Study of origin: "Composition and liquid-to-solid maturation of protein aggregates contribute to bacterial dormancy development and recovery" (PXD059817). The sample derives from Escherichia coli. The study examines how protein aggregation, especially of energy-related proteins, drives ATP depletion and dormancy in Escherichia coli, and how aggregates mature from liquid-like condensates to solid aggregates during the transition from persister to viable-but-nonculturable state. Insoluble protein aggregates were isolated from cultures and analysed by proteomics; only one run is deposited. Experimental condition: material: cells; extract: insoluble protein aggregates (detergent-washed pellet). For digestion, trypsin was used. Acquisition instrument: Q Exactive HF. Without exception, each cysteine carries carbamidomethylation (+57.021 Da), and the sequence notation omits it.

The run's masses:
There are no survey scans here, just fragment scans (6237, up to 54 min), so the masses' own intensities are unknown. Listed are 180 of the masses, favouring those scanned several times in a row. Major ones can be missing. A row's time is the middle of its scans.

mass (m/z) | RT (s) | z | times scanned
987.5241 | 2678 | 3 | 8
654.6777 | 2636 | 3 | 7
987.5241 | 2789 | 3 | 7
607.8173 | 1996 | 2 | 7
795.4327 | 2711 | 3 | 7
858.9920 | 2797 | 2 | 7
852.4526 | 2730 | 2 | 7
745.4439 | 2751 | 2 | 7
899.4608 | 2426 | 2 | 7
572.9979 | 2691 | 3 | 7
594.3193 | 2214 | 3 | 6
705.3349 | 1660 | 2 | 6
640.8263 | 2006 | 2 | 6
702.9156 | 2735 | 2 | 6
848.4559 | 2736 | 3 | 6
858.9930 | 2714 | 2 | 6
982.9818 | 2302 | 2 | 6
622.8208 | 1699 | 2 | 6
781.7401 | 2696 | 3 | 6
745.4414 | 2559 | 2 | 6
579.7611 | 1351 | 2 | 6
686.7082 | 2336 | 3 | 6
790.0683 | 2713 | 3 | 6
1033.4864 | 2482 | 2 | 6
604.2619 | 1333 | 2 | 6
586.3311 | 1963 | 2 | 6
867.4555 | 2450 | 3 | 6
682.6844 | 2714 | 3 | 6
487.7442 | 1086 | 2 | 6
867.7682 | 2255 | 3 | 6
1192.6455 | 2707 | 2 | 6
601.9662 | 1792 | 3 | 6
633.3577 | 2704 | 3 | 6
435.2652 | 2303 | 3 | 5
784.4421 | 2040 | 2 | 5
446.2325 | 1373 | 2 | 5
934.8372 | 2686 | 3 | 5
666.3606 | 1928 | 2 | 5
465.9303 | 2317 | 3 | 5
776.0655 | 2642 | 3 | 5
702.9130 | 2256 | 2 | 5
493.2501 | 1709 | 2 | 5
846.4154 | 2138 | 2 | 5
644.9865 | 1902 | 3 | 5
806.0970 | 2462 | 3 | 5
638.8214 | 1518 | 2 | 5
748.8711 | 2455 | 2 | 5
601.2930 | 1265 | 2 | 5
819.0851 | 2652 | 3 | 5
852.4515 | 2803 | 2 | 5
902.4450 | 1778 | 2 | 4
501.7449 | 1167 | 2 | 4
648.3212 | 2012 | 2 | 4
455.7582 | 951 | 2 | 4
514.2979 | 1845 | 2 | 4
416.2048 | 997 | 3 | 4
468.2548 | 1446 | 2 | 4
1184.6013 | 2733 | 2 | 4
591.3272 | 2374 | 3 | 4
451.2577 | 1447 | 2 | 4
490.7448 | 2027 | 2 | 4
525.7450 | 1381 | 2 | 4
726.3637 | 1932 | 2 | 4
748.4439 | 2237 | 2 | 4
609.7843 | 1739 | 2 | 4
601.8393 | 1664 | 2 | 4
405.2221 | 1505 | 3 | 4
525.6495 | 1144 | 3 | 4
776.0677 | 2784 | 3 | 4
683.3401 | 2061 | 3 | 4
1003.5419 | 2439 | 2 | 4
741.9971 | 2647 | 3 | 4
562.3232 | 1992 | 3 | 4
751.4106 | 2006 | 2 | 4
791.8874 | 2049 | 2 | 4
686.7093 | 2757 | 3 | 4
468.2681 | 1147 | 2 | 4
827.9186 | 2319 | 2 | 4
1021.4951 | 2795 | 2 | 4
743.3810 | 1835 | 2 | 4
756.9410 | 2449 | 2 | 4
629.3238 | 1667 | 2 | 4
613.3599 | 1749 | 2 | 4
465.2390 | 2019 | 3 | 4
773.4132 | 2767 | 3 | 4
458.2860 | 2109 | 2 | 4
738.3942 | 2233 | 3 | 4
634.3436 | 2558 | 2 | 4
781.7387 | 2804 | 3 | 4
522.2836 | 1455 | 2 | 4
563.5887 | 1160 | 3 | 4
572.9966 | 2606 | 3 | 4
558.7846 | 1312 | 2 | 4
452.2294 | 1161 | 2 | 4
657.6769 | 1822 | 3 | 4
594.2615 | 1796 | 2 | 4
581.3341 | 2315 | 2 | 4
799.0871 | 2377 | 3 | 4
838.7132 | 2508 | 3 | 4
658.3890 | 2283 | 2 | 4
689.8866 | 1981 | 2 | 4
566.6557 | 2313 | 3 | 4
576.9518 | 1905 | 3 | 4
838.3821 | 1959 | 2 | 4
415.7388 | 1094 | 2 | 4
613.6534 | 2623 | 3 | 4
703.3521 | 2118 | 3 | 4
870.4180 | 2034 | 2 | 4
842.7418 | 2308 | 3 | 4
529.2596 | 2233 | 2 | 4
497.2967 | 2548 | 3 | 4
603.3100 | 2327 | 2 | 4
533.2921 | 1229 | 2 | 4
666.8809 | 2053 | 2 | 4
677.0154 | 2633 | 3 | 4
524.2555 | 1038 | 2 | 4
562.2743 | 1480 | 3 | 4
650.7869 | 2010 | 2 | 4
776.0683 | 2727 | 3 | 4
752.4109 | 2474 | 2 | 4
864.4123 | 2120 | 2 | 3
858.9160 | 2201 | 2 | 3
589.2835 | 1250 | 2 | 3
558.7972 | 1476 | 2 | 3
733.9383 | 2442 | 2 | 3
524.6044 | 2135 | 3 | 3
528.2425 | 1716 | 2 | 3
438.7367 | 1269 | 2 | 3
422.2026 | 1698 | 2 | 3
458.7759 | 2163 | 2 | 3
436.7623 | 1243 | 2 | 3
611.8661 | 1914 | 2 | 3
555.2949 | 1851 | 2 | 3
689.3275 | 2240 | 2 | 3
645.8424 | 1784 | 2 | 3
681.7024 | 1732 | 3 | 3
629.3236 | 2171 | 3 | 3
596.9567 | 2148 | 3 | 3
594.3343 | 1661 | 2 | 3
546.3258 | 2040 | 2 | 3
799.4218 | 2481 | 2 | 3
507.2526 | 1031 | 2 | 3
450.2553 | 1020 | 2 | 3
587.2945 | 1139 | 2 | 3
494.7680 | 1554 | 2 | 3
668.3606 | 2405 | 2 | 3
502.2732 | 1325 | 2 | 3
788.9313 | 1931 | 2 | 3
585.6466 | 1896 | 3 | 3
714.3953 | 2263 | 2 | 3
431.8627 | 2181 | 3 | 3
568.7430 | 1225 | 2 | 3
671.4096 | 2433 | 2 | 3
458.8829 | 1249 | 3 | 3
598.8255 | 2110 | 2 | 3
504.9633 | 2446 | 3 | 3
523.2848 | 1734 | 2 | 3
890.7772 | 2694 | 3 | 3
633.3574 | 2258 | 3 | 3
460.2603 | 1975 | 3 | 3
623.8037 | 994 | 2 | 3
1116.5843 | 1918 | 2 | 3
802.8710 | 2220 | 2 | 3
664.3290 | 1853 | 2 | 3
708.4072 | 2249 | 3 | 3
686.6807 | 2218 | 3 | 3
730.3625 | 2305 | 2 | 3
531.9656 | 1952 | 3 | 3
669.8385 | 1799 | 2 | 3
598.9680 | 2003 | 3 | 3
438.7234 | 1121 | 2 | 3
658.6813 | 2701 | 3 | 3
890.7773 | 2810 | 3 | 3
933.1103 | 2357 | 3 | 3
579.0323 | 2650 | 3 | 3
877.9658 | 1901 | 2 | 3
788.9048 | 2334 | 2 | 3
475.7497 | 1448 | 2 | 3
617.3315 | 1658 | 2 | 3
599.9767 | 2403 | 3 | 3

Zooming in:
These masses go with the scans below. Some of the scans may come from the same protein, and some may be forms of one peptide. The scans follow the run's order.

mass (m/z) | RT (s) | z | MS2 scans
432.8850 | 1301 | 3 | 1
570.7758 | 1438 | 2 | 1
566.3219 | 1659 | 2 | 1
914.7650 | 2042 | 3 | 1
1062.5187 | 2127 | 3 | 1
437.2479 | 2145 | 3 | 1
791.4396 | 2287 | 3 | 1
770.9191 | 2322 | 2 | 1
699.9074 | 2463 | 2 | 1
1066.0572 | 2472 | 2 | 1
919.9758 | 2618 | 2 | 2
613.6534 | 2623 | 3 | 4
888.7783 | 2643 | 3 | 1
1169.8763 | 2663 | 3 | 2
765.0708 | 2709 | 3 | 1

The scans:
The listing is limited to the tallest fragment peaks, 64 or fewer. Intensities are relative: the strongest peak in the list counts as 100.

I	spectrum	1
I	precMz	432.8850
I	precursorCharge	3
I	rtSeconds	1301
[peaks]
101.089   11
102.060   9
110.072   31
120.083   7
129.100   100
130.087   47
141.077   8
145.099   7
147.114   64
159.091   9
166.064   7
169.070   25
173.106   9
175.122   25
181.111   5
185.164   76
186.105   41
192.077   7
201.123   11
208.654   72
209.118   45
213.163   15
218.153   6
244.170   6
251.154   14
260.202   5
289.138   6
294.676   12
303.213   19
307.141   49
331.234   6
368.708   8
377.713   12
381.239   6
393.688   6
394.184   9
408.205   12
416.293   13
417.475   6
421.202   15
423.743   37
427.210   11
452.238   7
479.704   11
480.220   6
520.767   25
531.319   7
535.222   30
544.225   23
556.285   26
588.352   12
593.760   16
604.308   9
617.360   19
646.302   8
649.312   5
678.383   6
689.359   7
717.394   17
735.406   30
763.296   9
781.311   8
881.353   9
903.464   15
Shortlist:
  GQAHWEGDIKR, confident, 99%
Protein: Peroxiredoxin OsmC (osmC, P0C0L2)
Peak assignments:
y1: 175.122
y2: 303.213
y3: 416.293
y3++: 208.654
y4: 531.319
y5: 588.352
y5++: 294.676
y6: 717.394
y7: 903.464
y7++: 452.238
y8++: 520.767
y9++: 556.285
b4: 394.184
b8: 881.353
precursor-NH3+++: 427.210
imm H: 110.072
imm W: 159.091
Likely co-fragmented peptide: KGFAEAIK/2 at m/z 432.25, with y1 147.114, y3 331.234, b6 604.308, y6 678.383, y7 735.406

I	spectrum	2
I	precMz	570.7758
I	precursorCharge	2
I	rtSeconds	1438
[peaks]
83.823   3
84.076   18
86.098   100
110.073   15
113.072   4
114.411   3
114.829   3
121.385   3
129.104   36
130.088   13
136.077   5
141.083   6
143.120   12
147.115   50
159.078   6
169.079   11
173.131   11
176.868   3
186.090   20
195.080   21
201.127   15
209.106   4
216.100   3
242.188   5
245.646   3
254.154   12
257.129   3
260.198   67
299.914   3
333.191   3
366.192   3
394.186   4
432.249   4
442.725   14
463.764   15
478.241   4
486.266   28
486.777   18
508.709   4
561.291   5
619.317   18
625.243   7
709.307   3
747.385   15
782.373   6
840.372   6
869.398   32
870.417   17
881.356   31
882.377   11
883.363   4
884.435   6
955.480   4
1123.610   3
Against scan 1, this peptide measures about 156.10 Da lighter. The peaks in common include that scan's b4 and b8. Shifted by that mass: scan 1's y2 to 147.115 (y1 here), y3 to 260.198 (y2 here), y5 to 432.249 (y4 here), y6 to 561.291 (y5 here), y7 to 747.385 (y6 here).
Shortlist:
  GQAHWEGDIK, confident, 99%
Protein: Peroxiredoxin OsmC (osmC, P0C0L2)
Peak assignments:
y1: 147.115
y2: 260.198
y4: 432.249
y5: 561.291
y6: 747.385
y7: 884.435
y7++: 442.725
y8: 955.480
y8++: 478.241
b2: 186.090
b3: 257.129
b4: 394.186
b6: 709.307
b8: 881.356
y1-H2O: 129.104
y1-NH3: 130.088
y2-H2O: 242.188
a4: 366.192
int(AH): 209.106
imm L/I: 86.098
imm H: 110.073

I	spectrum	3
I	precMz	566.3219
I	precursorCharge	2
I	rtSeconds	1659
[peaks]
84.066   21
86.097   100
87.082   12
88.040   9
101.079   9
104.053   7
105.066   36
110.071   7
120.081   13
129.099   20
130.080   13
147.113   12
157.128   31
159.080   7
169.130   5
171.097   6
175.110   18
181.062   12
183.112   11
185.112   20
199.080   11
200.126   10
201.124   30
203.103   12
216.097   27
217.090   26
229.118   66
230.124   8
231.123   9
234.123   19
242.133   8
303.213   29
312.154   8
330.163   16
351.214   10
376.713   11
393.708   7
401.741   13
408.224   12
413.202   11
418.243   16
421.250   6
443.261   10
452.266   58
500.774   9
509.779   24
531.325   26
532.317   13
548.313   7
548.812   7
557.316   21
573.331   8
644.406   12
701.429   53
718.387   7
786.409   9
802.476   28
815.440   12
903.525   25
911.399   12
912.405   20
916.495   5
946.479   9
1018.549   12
Shortlist:
  LDTTGLIDRK, confident, 99%
Protein: 3-oxoacyl-[acyl-carrier-protein] synthase 1 (fabB, P0A953)
Peak assignments:
y1: 147.113
y2: 303.213
y3: 418.243
y4: 531.325
y5: 644.406
y6: 701.429
y6++: 351.214
y7: 802.476
y7++: 401.741
y8: 903.525
y8++: 452.266
y9: 1018.549
y9++: 509.779
b2: 229.118
b3: 330.163
y8-H2O++: 443.261
y9-H2O++: 500.774
b3-H2O: 312.154
b4-H2O: 413.202
a2: 201.124
precursor-H2O++: 557.316
int(TT): 203.103
imm L/I: 86.097
imm D: 88.040
b2 13C: 230.124

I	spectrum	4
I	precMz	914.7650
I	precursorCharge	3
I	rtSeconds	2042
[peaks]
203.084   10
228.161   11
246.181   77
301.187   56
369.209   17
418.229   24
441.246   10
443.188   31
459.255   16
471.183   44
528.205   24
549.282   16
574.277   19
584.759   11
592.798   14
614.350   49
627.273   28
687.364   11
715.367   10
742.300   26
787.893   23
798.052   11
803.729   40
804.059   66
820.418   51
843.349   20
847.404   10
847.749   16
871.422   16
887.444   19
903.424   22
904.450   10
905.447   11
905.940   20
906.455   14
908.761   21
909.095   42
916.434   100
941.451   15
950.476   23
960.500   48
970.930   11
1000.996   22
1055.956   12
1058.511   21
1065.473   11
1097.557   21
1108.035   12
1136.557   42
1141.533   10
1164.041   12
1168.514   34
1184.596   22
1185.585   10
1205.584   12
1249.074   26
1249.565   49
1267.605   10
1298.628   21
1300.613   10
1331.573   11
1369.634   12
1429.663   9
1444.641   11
Shortlist:
  MAMHGVDTPIDYLNSHGTSTPVGDVK, confident, 99%
Protein: 3-oxoacyl-[acyl-carrier-protein] synthase 1 (fabB, P0A953)
Peak assignments:
y2: 246.181
y4: 418.229
y6: 614.350
y10: 960.500
y11: 1097.557
y11++: 549.282
y12: 1184.596
y12++: 592.798
y13: 1298.628
y15++: 787.893
y18++: 950.476
y19++: 1000.996
y20++: 1058.511
y22++: 1136.557
y23+++: 803.729
y24+++: 847.404
b2: 203.084
b4: 471.183
b5: 528.205
b6: 627.273
b7: 742.300
b8: 843.349
b11: 1168.514
b11++: 584.759
b12: 1331.573
b18++: 970.930
a4: 443.188
precursor-H2O+++: 908.761
precursor-NH3+++: 909.095
y23+++ 13C: 804.059

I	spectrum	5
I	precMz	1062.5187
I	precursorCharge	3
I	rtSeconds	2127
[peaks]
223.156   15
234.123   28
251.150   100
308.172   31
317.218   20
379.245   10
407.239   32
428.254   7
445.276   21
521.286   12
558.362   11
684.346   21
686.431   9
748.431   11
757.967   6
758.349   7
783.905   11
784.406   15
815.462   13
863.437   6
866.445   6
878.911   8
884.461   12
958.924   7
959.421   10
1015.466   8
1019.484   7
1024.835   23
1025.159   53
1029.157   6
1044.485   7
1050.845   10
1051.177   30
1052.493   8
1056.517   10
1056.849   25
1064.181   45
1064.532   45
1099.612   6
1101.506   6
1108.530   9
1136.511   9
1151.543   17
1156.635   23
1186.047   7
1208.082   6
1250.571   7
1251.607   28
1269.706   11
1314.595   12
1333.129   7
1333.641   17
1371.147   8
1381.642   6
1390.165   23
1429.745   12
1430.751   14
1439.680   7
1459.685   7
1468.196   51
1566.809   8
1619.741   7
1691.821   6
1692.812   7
Shortlist:
  IHGVNYSISSACATSAHCIGNAVEQIQLGK, confident, 99%
Protein: 3-oxoacyl-[acyl-carrier-protein] synthase 1 (fabB, P0A953)
Peak assignments:
y3: 317.218
y4: 445.276
y5: 558.362
y6: 686.431
y7: 815.462
y10: 1099.612
y11: 1156.635
y12: 1269.706
y13: 1429.745
y14: 1566.809
y14++: 783.905
y20++: 1064.532
y22++: 1151.543
y23++: 1208.082
y24++: 1251.607
y25++: 1333.129
y26++: 1390.165
y27++: 1439.680
y28++: 1468.196
b2: 251.150
b3: 308.172
b4: 407.239
b5: 521.286
b6: 684.346
b8: 884.461
b16: 1619.741
b17++: 878.911
b18++: 958.924
b19++: 1015.466
b22++: 1136.511
b23++: 1186.047
b24++: 1250.571
b25++: 1314.595
b26++: 1371.147
y4-NH3: 428.254
y26-NH3++: 1381.642
y28-NH3++: 1459.685
b8-H2O: 866.445
a2: 223.156
a4: 379.245
precursor-H2O+++: 1056.517
precursor-NH3+++: 1056.849
y14++ 13C: 784.406
b18++ 13C: 959.421
y25++ 13C: 1333.641
y13 13C: 1430.751

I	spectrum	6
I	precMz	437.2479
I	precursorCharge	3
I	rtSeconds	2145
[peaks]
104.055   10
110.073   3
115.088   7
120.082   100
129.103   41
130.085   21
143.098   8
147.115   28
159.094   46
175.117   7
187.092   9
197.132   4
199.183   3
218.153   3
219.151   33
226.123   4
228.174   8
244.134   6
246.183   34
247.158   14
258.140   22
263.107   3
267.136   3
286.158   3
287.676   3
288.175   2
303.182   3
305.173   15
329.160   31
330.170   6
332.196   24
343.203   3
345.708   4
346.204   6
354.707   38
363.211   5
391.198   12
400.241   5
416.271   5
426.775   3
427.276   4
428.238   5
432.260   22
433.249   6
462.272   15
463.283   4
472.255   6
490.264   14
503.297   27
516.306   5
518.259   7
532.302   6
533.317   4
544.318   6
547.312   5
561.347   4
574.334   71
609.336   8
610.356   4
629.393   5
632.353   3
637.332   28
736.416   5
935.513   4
Shortlist:
  FVKDFVAAWVK, confident, 99%
Protein: Catalase-peroxidase 1 (katG1, Q7A978) (or a close relative)
Peak assignments:
y1: 147.115
y2: 246.183
y3: 432.260
y4: 503.297
y5: 574.334
y5++: 287.676
y8: 935.513
y9++: 532.302
b4: 490.264
b5: 637.332
b6: 736.416
y1-H2O: 129.103
y1-NH3: 130.085
b4-H2O: 472.255
a2: 219.151
a4: 462.272
int(WV): 286.158
int(AAW): 329.160
int(KDF): 391.198
imm F: 120.082
imm W: 159.094

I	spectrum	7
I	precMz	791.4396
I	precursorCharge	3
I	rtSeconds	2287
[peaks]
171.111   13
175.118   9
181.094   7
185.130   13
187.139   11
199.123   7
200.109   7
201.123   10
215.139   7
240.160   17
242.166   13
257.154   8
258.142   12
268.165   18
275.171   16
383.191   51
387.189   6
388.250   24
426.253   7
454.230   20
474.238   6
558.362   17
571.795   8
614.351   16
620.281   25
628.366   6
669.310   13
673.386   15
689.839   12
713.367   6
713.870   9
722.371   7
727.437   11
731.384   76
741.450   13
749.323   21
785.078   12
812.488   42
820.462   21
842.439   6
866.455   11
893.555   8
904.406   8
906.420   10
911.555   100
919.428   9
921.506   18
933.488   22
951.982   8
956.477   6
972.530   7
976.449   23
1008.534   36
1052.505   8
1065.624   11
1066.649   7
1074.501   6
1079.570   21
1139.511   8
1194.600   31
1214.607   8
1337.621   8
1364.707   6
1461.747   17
Shortlist:
  IALKSEVAVPGIDASTFDGIIQK, confident, 99%
Protein: Peroxiredoxin OsmC (osmC, P0C0L2)
Peak assignments:
y2: 275.171
y3: 388.250
y5: 558.362
y6: 673.386
y7: 820.462
y8: 921.506
y9: 1008.534
y10: 1079.570
y11: 1194.600
y13: 1364.707
y14: 1461.747
y14++: 731.384
b2: 185.130
b7: 741.450
b8: 812.488
b9: 911.555
b11: 1065.624
y2-NH3: 258.142
y14-H2O++: 722.371
b9-H2O: 893.555
int(VA): 171.111
int(AVP): 268.165
int(PGID): 383.191
int(SEVA): 387.189
int(PGIDA): 454.230
Likely co-fragmented peptide: TLCVVQEGFPTYGGLEGGAMER/3 at m/z 791.04, with y1 175.118, b2 215.139, b4 474.238, y6 620.281, y7 749.323, y9 919.428, y10 976.449, y11 1139.511, y13 1337.621

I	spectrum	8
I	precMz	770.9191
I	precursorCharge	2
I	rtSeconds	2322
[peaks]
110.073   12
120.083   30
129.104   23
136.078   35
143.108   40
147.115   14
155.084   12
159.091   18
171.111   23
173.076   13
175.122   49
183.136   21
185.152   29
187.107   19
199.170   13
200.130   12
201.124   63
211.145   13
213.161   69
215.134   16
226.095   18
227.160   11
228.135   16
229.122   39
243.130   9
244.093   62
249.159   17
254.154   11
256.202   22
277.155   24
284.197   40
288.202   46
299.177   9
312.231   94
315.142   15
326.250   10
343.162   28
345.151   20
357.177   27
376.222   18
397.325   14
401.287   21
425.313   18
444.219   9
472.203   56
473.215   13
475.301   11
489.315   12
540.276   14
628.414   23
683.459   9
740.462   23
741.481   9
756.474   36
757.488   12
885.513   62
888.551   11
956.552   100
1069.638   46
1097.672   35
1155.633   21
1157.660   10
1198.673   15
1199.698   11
Shortlist:
  DLNELAEQNLILR, confident, 99%
Protein: Glycerol-3-phosphate regulon repressor (glpR, P0ACL0)
Peak assignments:
y1: 175.122
y2: 288.202
y3: 401.287
y5: 628.414
y6: 756.474
y7: 885.513
y8: 956.552
y9: 1069.638
y10: 1198.673
b2: 229.122
b3: 343.162
b4: 472.203
a2: 201.124
int(LNE): 357.177

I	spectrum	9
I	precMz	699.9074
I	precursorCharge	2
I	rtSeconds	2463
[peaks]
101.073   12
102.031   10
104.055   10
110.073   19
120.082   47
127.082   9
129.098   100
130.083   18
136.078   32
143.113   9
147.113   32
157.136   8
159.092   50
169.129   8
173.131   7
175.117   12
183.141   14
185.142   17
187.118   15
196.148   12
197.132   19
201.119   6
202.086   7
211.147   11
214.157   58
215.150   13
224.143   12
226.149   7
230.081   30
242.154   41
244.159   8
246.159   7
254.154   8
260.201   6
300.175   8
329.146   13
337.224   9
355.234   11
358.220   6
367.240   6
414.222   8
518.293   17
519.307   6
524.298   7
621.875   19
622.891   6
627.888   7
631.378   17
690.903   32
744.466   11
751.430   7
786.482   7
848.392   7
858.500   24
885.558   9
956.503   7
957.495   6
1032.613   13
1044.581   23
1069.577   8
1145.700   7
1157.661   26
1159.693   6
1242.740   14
Shortlist:
  QILWNLISNAVK, confident, 99%
Protein: Aerobic respiration control sensor protein ArcB (arcB, P58363)
Peak assignments:
y1: 147.113
y5: 518.293
y6: 631.378
y7: 744.466
y8: 858.500
y9: 1044.581
y10: 1157.661
b2: 242.154
b3: 355.234
b2-H2O: 224.143
b3-H2O: 337.224
a1: 101.073
a2: 214.157
precursor-H2O++: 690.903
imm W: 159.092

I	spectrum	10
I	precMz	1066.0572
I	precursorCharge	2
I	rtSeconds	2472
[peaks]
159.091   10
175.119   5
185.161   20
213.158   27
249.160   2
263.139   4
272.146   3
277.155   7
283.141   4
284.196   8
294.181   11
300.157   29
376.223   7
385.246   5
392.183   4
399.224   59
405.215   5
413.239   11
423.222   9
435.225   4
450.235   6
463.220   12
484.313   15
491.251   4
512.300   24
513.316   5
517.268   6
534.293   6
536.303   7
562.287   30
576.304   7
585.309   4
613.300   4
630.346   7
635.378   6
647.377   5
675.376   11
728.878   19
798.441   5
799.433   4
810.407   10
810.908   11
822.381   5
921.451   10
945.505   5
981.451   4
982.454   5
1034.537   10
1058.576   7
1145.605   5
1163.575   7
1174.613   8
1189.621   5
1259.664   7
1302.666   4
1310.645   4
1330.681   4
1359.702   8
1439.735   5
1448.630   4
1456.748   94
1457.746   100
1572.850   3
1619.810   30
Shortlist:
  VIADIYPGQTQFYVIEFK, confident, 99%
Protein: N(4)-acetylcytidine amidohydrolase (yqfB, P67604)
Peak assignments:
y2: 294.181
y3: 423.222
y4: 536.303
y5: 635.378
y6: 798.441
y7: 945.505
y9: 1174.613
y10: 1302.666
y11: 1359.702
y12: 1456.748
y12++: 728.878
y13: 1619.810
y13++: 810.407
b2: 213.158
b3: 284.196
b4: 399.224
b5: 512.300
b6: 675.376
y2-NH3: 277.155
y3-H2O: 405.215
y12-NH3: 1439.735
a5: 484.313
a6: 647.377
int(YV): 263.139
int(PGQ): 283.141
int(IAD): 300.157
int(YVI): 376.223
int(DIY): 392.183
int(IADI): 413.239
int(ADIY): 463.220
y13++ 13C: 810.908
y12 13C: 1457.746

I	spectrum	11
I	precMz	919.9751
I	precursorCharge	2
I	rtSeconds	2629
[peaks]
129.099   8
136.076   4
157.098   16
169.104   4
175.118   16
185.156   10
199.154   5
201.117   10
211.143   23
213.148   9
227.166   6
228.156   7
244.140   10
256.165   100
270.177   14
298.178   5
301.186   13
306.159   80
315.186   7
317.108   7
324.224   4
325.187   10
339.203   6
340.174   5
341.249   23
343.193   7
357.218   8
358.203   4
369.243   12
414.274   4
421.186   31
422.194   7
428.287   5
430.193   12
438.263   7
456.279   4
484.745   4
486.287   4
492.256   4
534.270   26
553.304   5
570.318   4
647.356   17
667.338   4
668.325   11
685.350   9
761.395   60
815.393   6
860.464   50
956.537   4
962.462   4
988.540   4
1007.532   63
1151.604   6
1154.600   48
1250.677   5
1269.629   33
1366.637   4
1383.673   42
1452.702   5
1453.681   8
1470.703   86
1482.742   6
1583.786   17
Shortlist:
  VGVLSNDFFVNLLDMR, confident, 99%
Protein: Catalase-peroxidase 1 (katG1, Q7A978) (or a close relative)
Peak assignments:
y1: 175.118
y2: 306.159
y3: 421.186
y4: 534.270
y5: 647.356
y6: 761.395
y7: 860.464
y8: 1007.532
y9: 1154.600
y10: 1269.629
y11: 1383.673
y12: 1470.703
y13: 1583.786
b2: 157.098
b3: 256.165
b5: 456.279
b6: 570.318
b7: 685.350
y11-NH3: 1366.637
y12-H2O: 1452.702
y12-NH3: 1453.681
b7-H2O: 667.338
b7-NH3: 668.325
b8-NH3: 815.393
b9-NH3: 962.462
a5: 428.287
int(SND): 317.108
int(LSND): 430.193

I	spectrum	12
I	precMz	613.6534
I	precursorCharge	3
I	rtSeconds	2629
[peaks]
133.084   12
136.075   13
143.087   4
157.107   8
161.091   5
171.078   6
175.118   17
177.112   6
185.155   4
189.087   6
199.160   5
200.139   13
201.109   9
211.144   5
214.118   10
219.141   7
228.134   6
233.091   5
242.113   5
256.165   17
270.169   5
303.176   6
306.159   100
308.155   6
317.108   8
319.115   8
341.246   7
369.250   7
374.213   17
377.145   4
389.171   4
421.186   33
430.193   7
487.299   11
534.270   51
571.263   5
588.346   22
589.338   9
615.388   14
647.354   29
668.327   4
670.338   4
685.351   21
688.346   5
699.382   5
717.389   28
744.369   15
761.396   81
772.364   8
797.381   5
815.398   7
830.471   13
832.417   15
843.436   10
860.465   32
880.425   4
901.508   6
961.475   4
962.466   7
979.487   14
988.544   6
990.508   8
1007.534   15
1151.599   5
The same neutral mass as scan 11, in a different charge state and at about the same time. Recurring here: scan 11's y1, y2, y3, y4, y5, y6, y7 and y8.
Shortlist:
  VGVLSNDFFVNLLDMR, confident, 99%
Protein: Catalase-peroxidase 1 (katG1, Q7A978) (or a close relative)
Peak assignments:
y1: 175.118
y2: 306.159
y3: 421.186
y4: 534.270
y5: 647.354
y6: 761.396
y7: 860.465
y8: 1007.534
b3: 256.165
b4: 369.250
b7: 685.351
b8: 832.417
b9: 979.487
y1-H2O: 157.107
y6-NH3: 744.369
y7-NH3: 843.436
y8-NH3: 990.508
b7-NH3: 668.327
b8-NH3: 815.398
b9-H2O: 961.475
b9-NH3: 962.466
int(NL-CO): 200.139
int(VN): 214.118
int(NL): 228.134
int(SND): 317.108
int(NDF): 377.145
int(LSND): 430.193
Likely co-fragmented peptide: STAESIVYSALETLAQR/3 at m/z 613.65, with b2 189.087, y2 303.176, y3 374.213, y4 487.299, y5 588.346, b7 688.346, y6 717.389, y7 830.471, y8 901.508, y9 988.544, y10 1151.599

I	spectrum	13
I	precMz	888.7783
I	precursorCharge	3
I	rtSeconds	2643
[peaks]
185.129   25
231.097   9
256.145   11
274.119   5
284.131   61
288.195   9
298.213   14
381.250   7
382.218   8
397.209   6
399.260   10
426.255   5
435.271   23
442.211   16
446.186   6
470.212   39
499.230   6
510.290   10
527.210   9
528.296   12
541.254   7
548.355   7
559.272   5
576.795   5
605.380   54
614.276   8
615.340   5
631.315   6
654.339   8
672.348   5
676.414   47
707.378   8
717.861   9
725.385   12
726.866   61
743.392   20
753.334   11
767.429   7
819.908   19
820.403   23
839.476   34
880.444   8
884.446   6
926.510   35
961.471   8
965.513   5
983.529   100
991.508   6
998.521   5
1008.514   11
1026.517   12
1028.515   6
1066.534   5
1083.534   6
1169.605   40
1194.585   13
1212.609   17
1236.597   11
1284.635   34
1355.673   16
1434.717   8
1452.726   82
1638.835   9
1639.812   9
Shortlist:
  ALLTESQPWWPADWGSYAGLFIR, confident, 99%
Protein: Catalase-peroxidase 1 (katG1, Q7A978) (or a close relative)
Peak assignments:
y3: 435.271
y4: 548.355
y5: 605.380
y6: 676.414
y7: 839.476
y8: 926.510
y9: 983.529
y10: 1169.605
y11: 1284.635
y12: 1355.673
y13: 1452.726
y13++: 726.866
y14++: 819.908
y16++: 961.471
b2: 185.129
b3: 298.213
b4: 399.260
b6: 615.340
b7: 743.392
b9: 1026.517
b10: 1212.609
y9-H2O: 965.513
y10-NH3++: 576.795
y13-H2O: 1434.717
y13-H2O++: 717.861
b4-H2O: 381.250
b5-H2O: 510.290
b7-H2O: 725.385
b9-H2O: 1008.514
b10-H2O: 1194.585
int(TE): 231.097
int(TESQ): 446.186
int(SQPW): 499.230
int(WWPA): 541.254
int(PWWPAD): 753.334
y14++ 13C: 820.403

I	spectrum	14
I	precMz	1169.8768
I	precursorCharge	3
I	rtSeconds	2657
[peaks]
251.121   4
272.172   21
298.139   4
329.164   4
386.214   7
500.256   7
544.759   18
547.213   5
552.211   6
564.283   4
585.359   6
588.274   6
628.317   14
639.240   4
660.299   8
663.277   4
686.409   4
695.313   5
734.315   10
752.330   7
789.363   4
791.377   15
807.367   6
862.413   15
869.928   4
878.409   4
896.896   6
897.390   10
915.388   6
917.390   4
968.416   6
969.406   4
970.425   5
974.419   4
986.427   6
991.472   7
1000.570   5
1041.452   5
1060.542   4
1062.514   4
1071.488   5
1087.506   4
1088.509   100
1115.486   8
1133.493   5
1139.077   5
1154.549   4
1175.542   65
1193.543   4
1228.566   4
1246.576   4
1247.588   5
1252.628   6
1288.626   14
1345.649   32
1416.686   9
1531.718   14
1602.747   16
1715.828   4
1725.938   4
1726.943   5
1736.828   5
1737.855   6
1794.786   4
Shortlist:
  FMSDASIYAFLSMEQAIADAGLSPEAYQNNPR, confident, 99%
Protein: 3-oxoacyl-[acyl-carrier-protein] synthase 1 (fabB, P0A953)
Peak assignments:
y2: 272.172
y3: 386.214
y4: 500.256
y5: 628.317
y6: 791.377
y7: 862.413
y9: 1088.509
y9++: 544.759
y10: 1175.542
y10++: 588.274
y11: 1288.626
y12: 1345.649
y13: 1416.686
y14: 1531.718
y15: 1602.747
y16: 1715.828
b5: 552.211
b6: 639.240
b7: 752.330
b8: 915.388
b9: 986.427
b10: 1133.493
b11: 1246.576
y9-NH3: 1071.488
b7-H2O: 734.315
b9-H2O: 968.416
b10-H2O: 1115.486
b11-H2O: 1228.566
a2: 251.121
int(PEA): 298.139
b11 13C: 1247.588

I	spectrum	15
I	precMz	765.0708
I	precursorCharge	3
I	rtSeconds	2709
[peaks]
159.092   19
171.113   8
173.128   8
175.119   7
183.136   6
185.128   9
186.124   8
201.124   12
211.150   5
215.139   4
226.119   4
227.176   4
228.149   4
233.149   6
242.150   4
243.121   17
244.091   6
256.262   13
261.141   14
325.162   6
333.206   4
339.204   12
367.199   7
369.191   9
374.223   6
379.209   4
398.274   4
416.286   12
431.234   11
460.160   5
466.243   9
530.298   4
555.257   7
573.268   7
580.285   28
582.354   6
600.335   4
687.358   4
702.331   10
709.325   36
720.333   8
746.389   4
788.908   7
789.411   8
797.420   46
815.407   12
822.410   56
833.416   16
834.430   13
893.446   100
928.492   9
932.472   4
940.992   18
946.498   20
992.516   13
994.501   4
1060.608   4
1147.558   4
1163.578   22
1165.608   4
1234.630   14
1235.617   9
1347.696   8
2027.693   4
Shortlist:
  ISWADLFILAGNVALENSGFR, probable, 95%
Protein: Catalase-peroxidase 1 (katG1, Q7A978) (or a close relative)
Peak assignments:
y1: 175.119
y3: 379.209
y4: 466.243
y5: 580.285
y6: 709.325
y7: 822.410
y8: 893.446
y9: 992.516
y11: 1163.578
y12: 1234.630
y13: 1347.696
b2: 201.124
b5: 573.268
b7: 833.416
b8: 946.498
b3-H2O: 369.191
b5-H2O: 555.257
b7-H2O: 815.407
b8-H2O: 928.492
a2: 173.128
int(VA): 171.113
int(LA): 185.128
int(IL): 227.176
int(LAG): 242.150
int(EN): 244.091
imm W: 159.092

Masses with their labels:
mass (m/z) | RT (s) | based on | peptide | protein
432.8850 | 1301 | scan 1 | GQAHWEGDIKR | osmC
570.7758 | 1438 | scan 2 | GQAHWEGDIK | osmC
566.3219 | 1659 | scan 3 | LDTTGLIDRK | fabB
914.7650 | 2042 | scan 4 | MAMHGVDTPIDYLNSHGTSTPVGDVK | fabB
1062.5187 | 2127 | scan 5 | IHGVNYSISSACATSAHCIGNAVEQIQLGK | fabB
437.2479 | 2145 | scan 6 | FVKDFVAAWVK | katG1 (or a close relative)
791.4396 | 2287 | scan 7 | IALKSEVAVPGIDASTFDGIIQK | osmC
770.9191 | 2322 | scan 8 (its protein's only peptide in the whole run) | DLNELAEQNLILR | glpR (rests on one peptide)
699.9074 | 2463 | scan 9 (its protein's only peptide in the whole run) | QILWNLISNAVK | arcB (rests on one peptide)
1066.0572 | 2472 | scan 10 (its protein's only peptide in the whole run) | VIADIYPGQTQFYVIEFK | yqfB (rests on one peptide)
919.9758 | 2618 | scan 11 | VGVLSNDFFVNLLDMR | katG1 (or a close relative)
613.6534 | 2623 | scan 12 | VGVLSNDFFVNLLDMR | katG1 (or a close relative)
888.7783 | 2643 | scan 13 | ALLTESQPWWPADWGSYAGLFIR | katG1 (or a close relative)
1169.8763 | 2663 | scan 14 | FMSDASIYAFLSMEQAIADAGLSPEAYQNNPR | fabB
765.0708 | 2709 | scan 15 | ISWADLFILAGNVALENSGFR | katG1 (or a close relative)

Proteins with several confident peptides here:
- Scans 1, 2 and 7: 3 peptides of Peroxiredoxin OsmC (osmC, P0C0L2). These scans cover residues 7-17 and 98-120 of its 143 residues.
- Scans 3, 4, 5 and 14: 4 peptides of 3-oxoacyl-[acyl-carrier-protein] synthase 1 (fabB, P0A953). These scans cover residues 54-63, 67-98, 152-181 and 283-308 of its 406 residues.
- Scans 6, 11, 12, 13 and 15: 4 peptides of Catalase-peroxidase 1 (katG1, Q7A978). These scans cover residues 80-102, 157-177, 635-650 and 706-716 of its 726 residues. Each could also come from a close relative.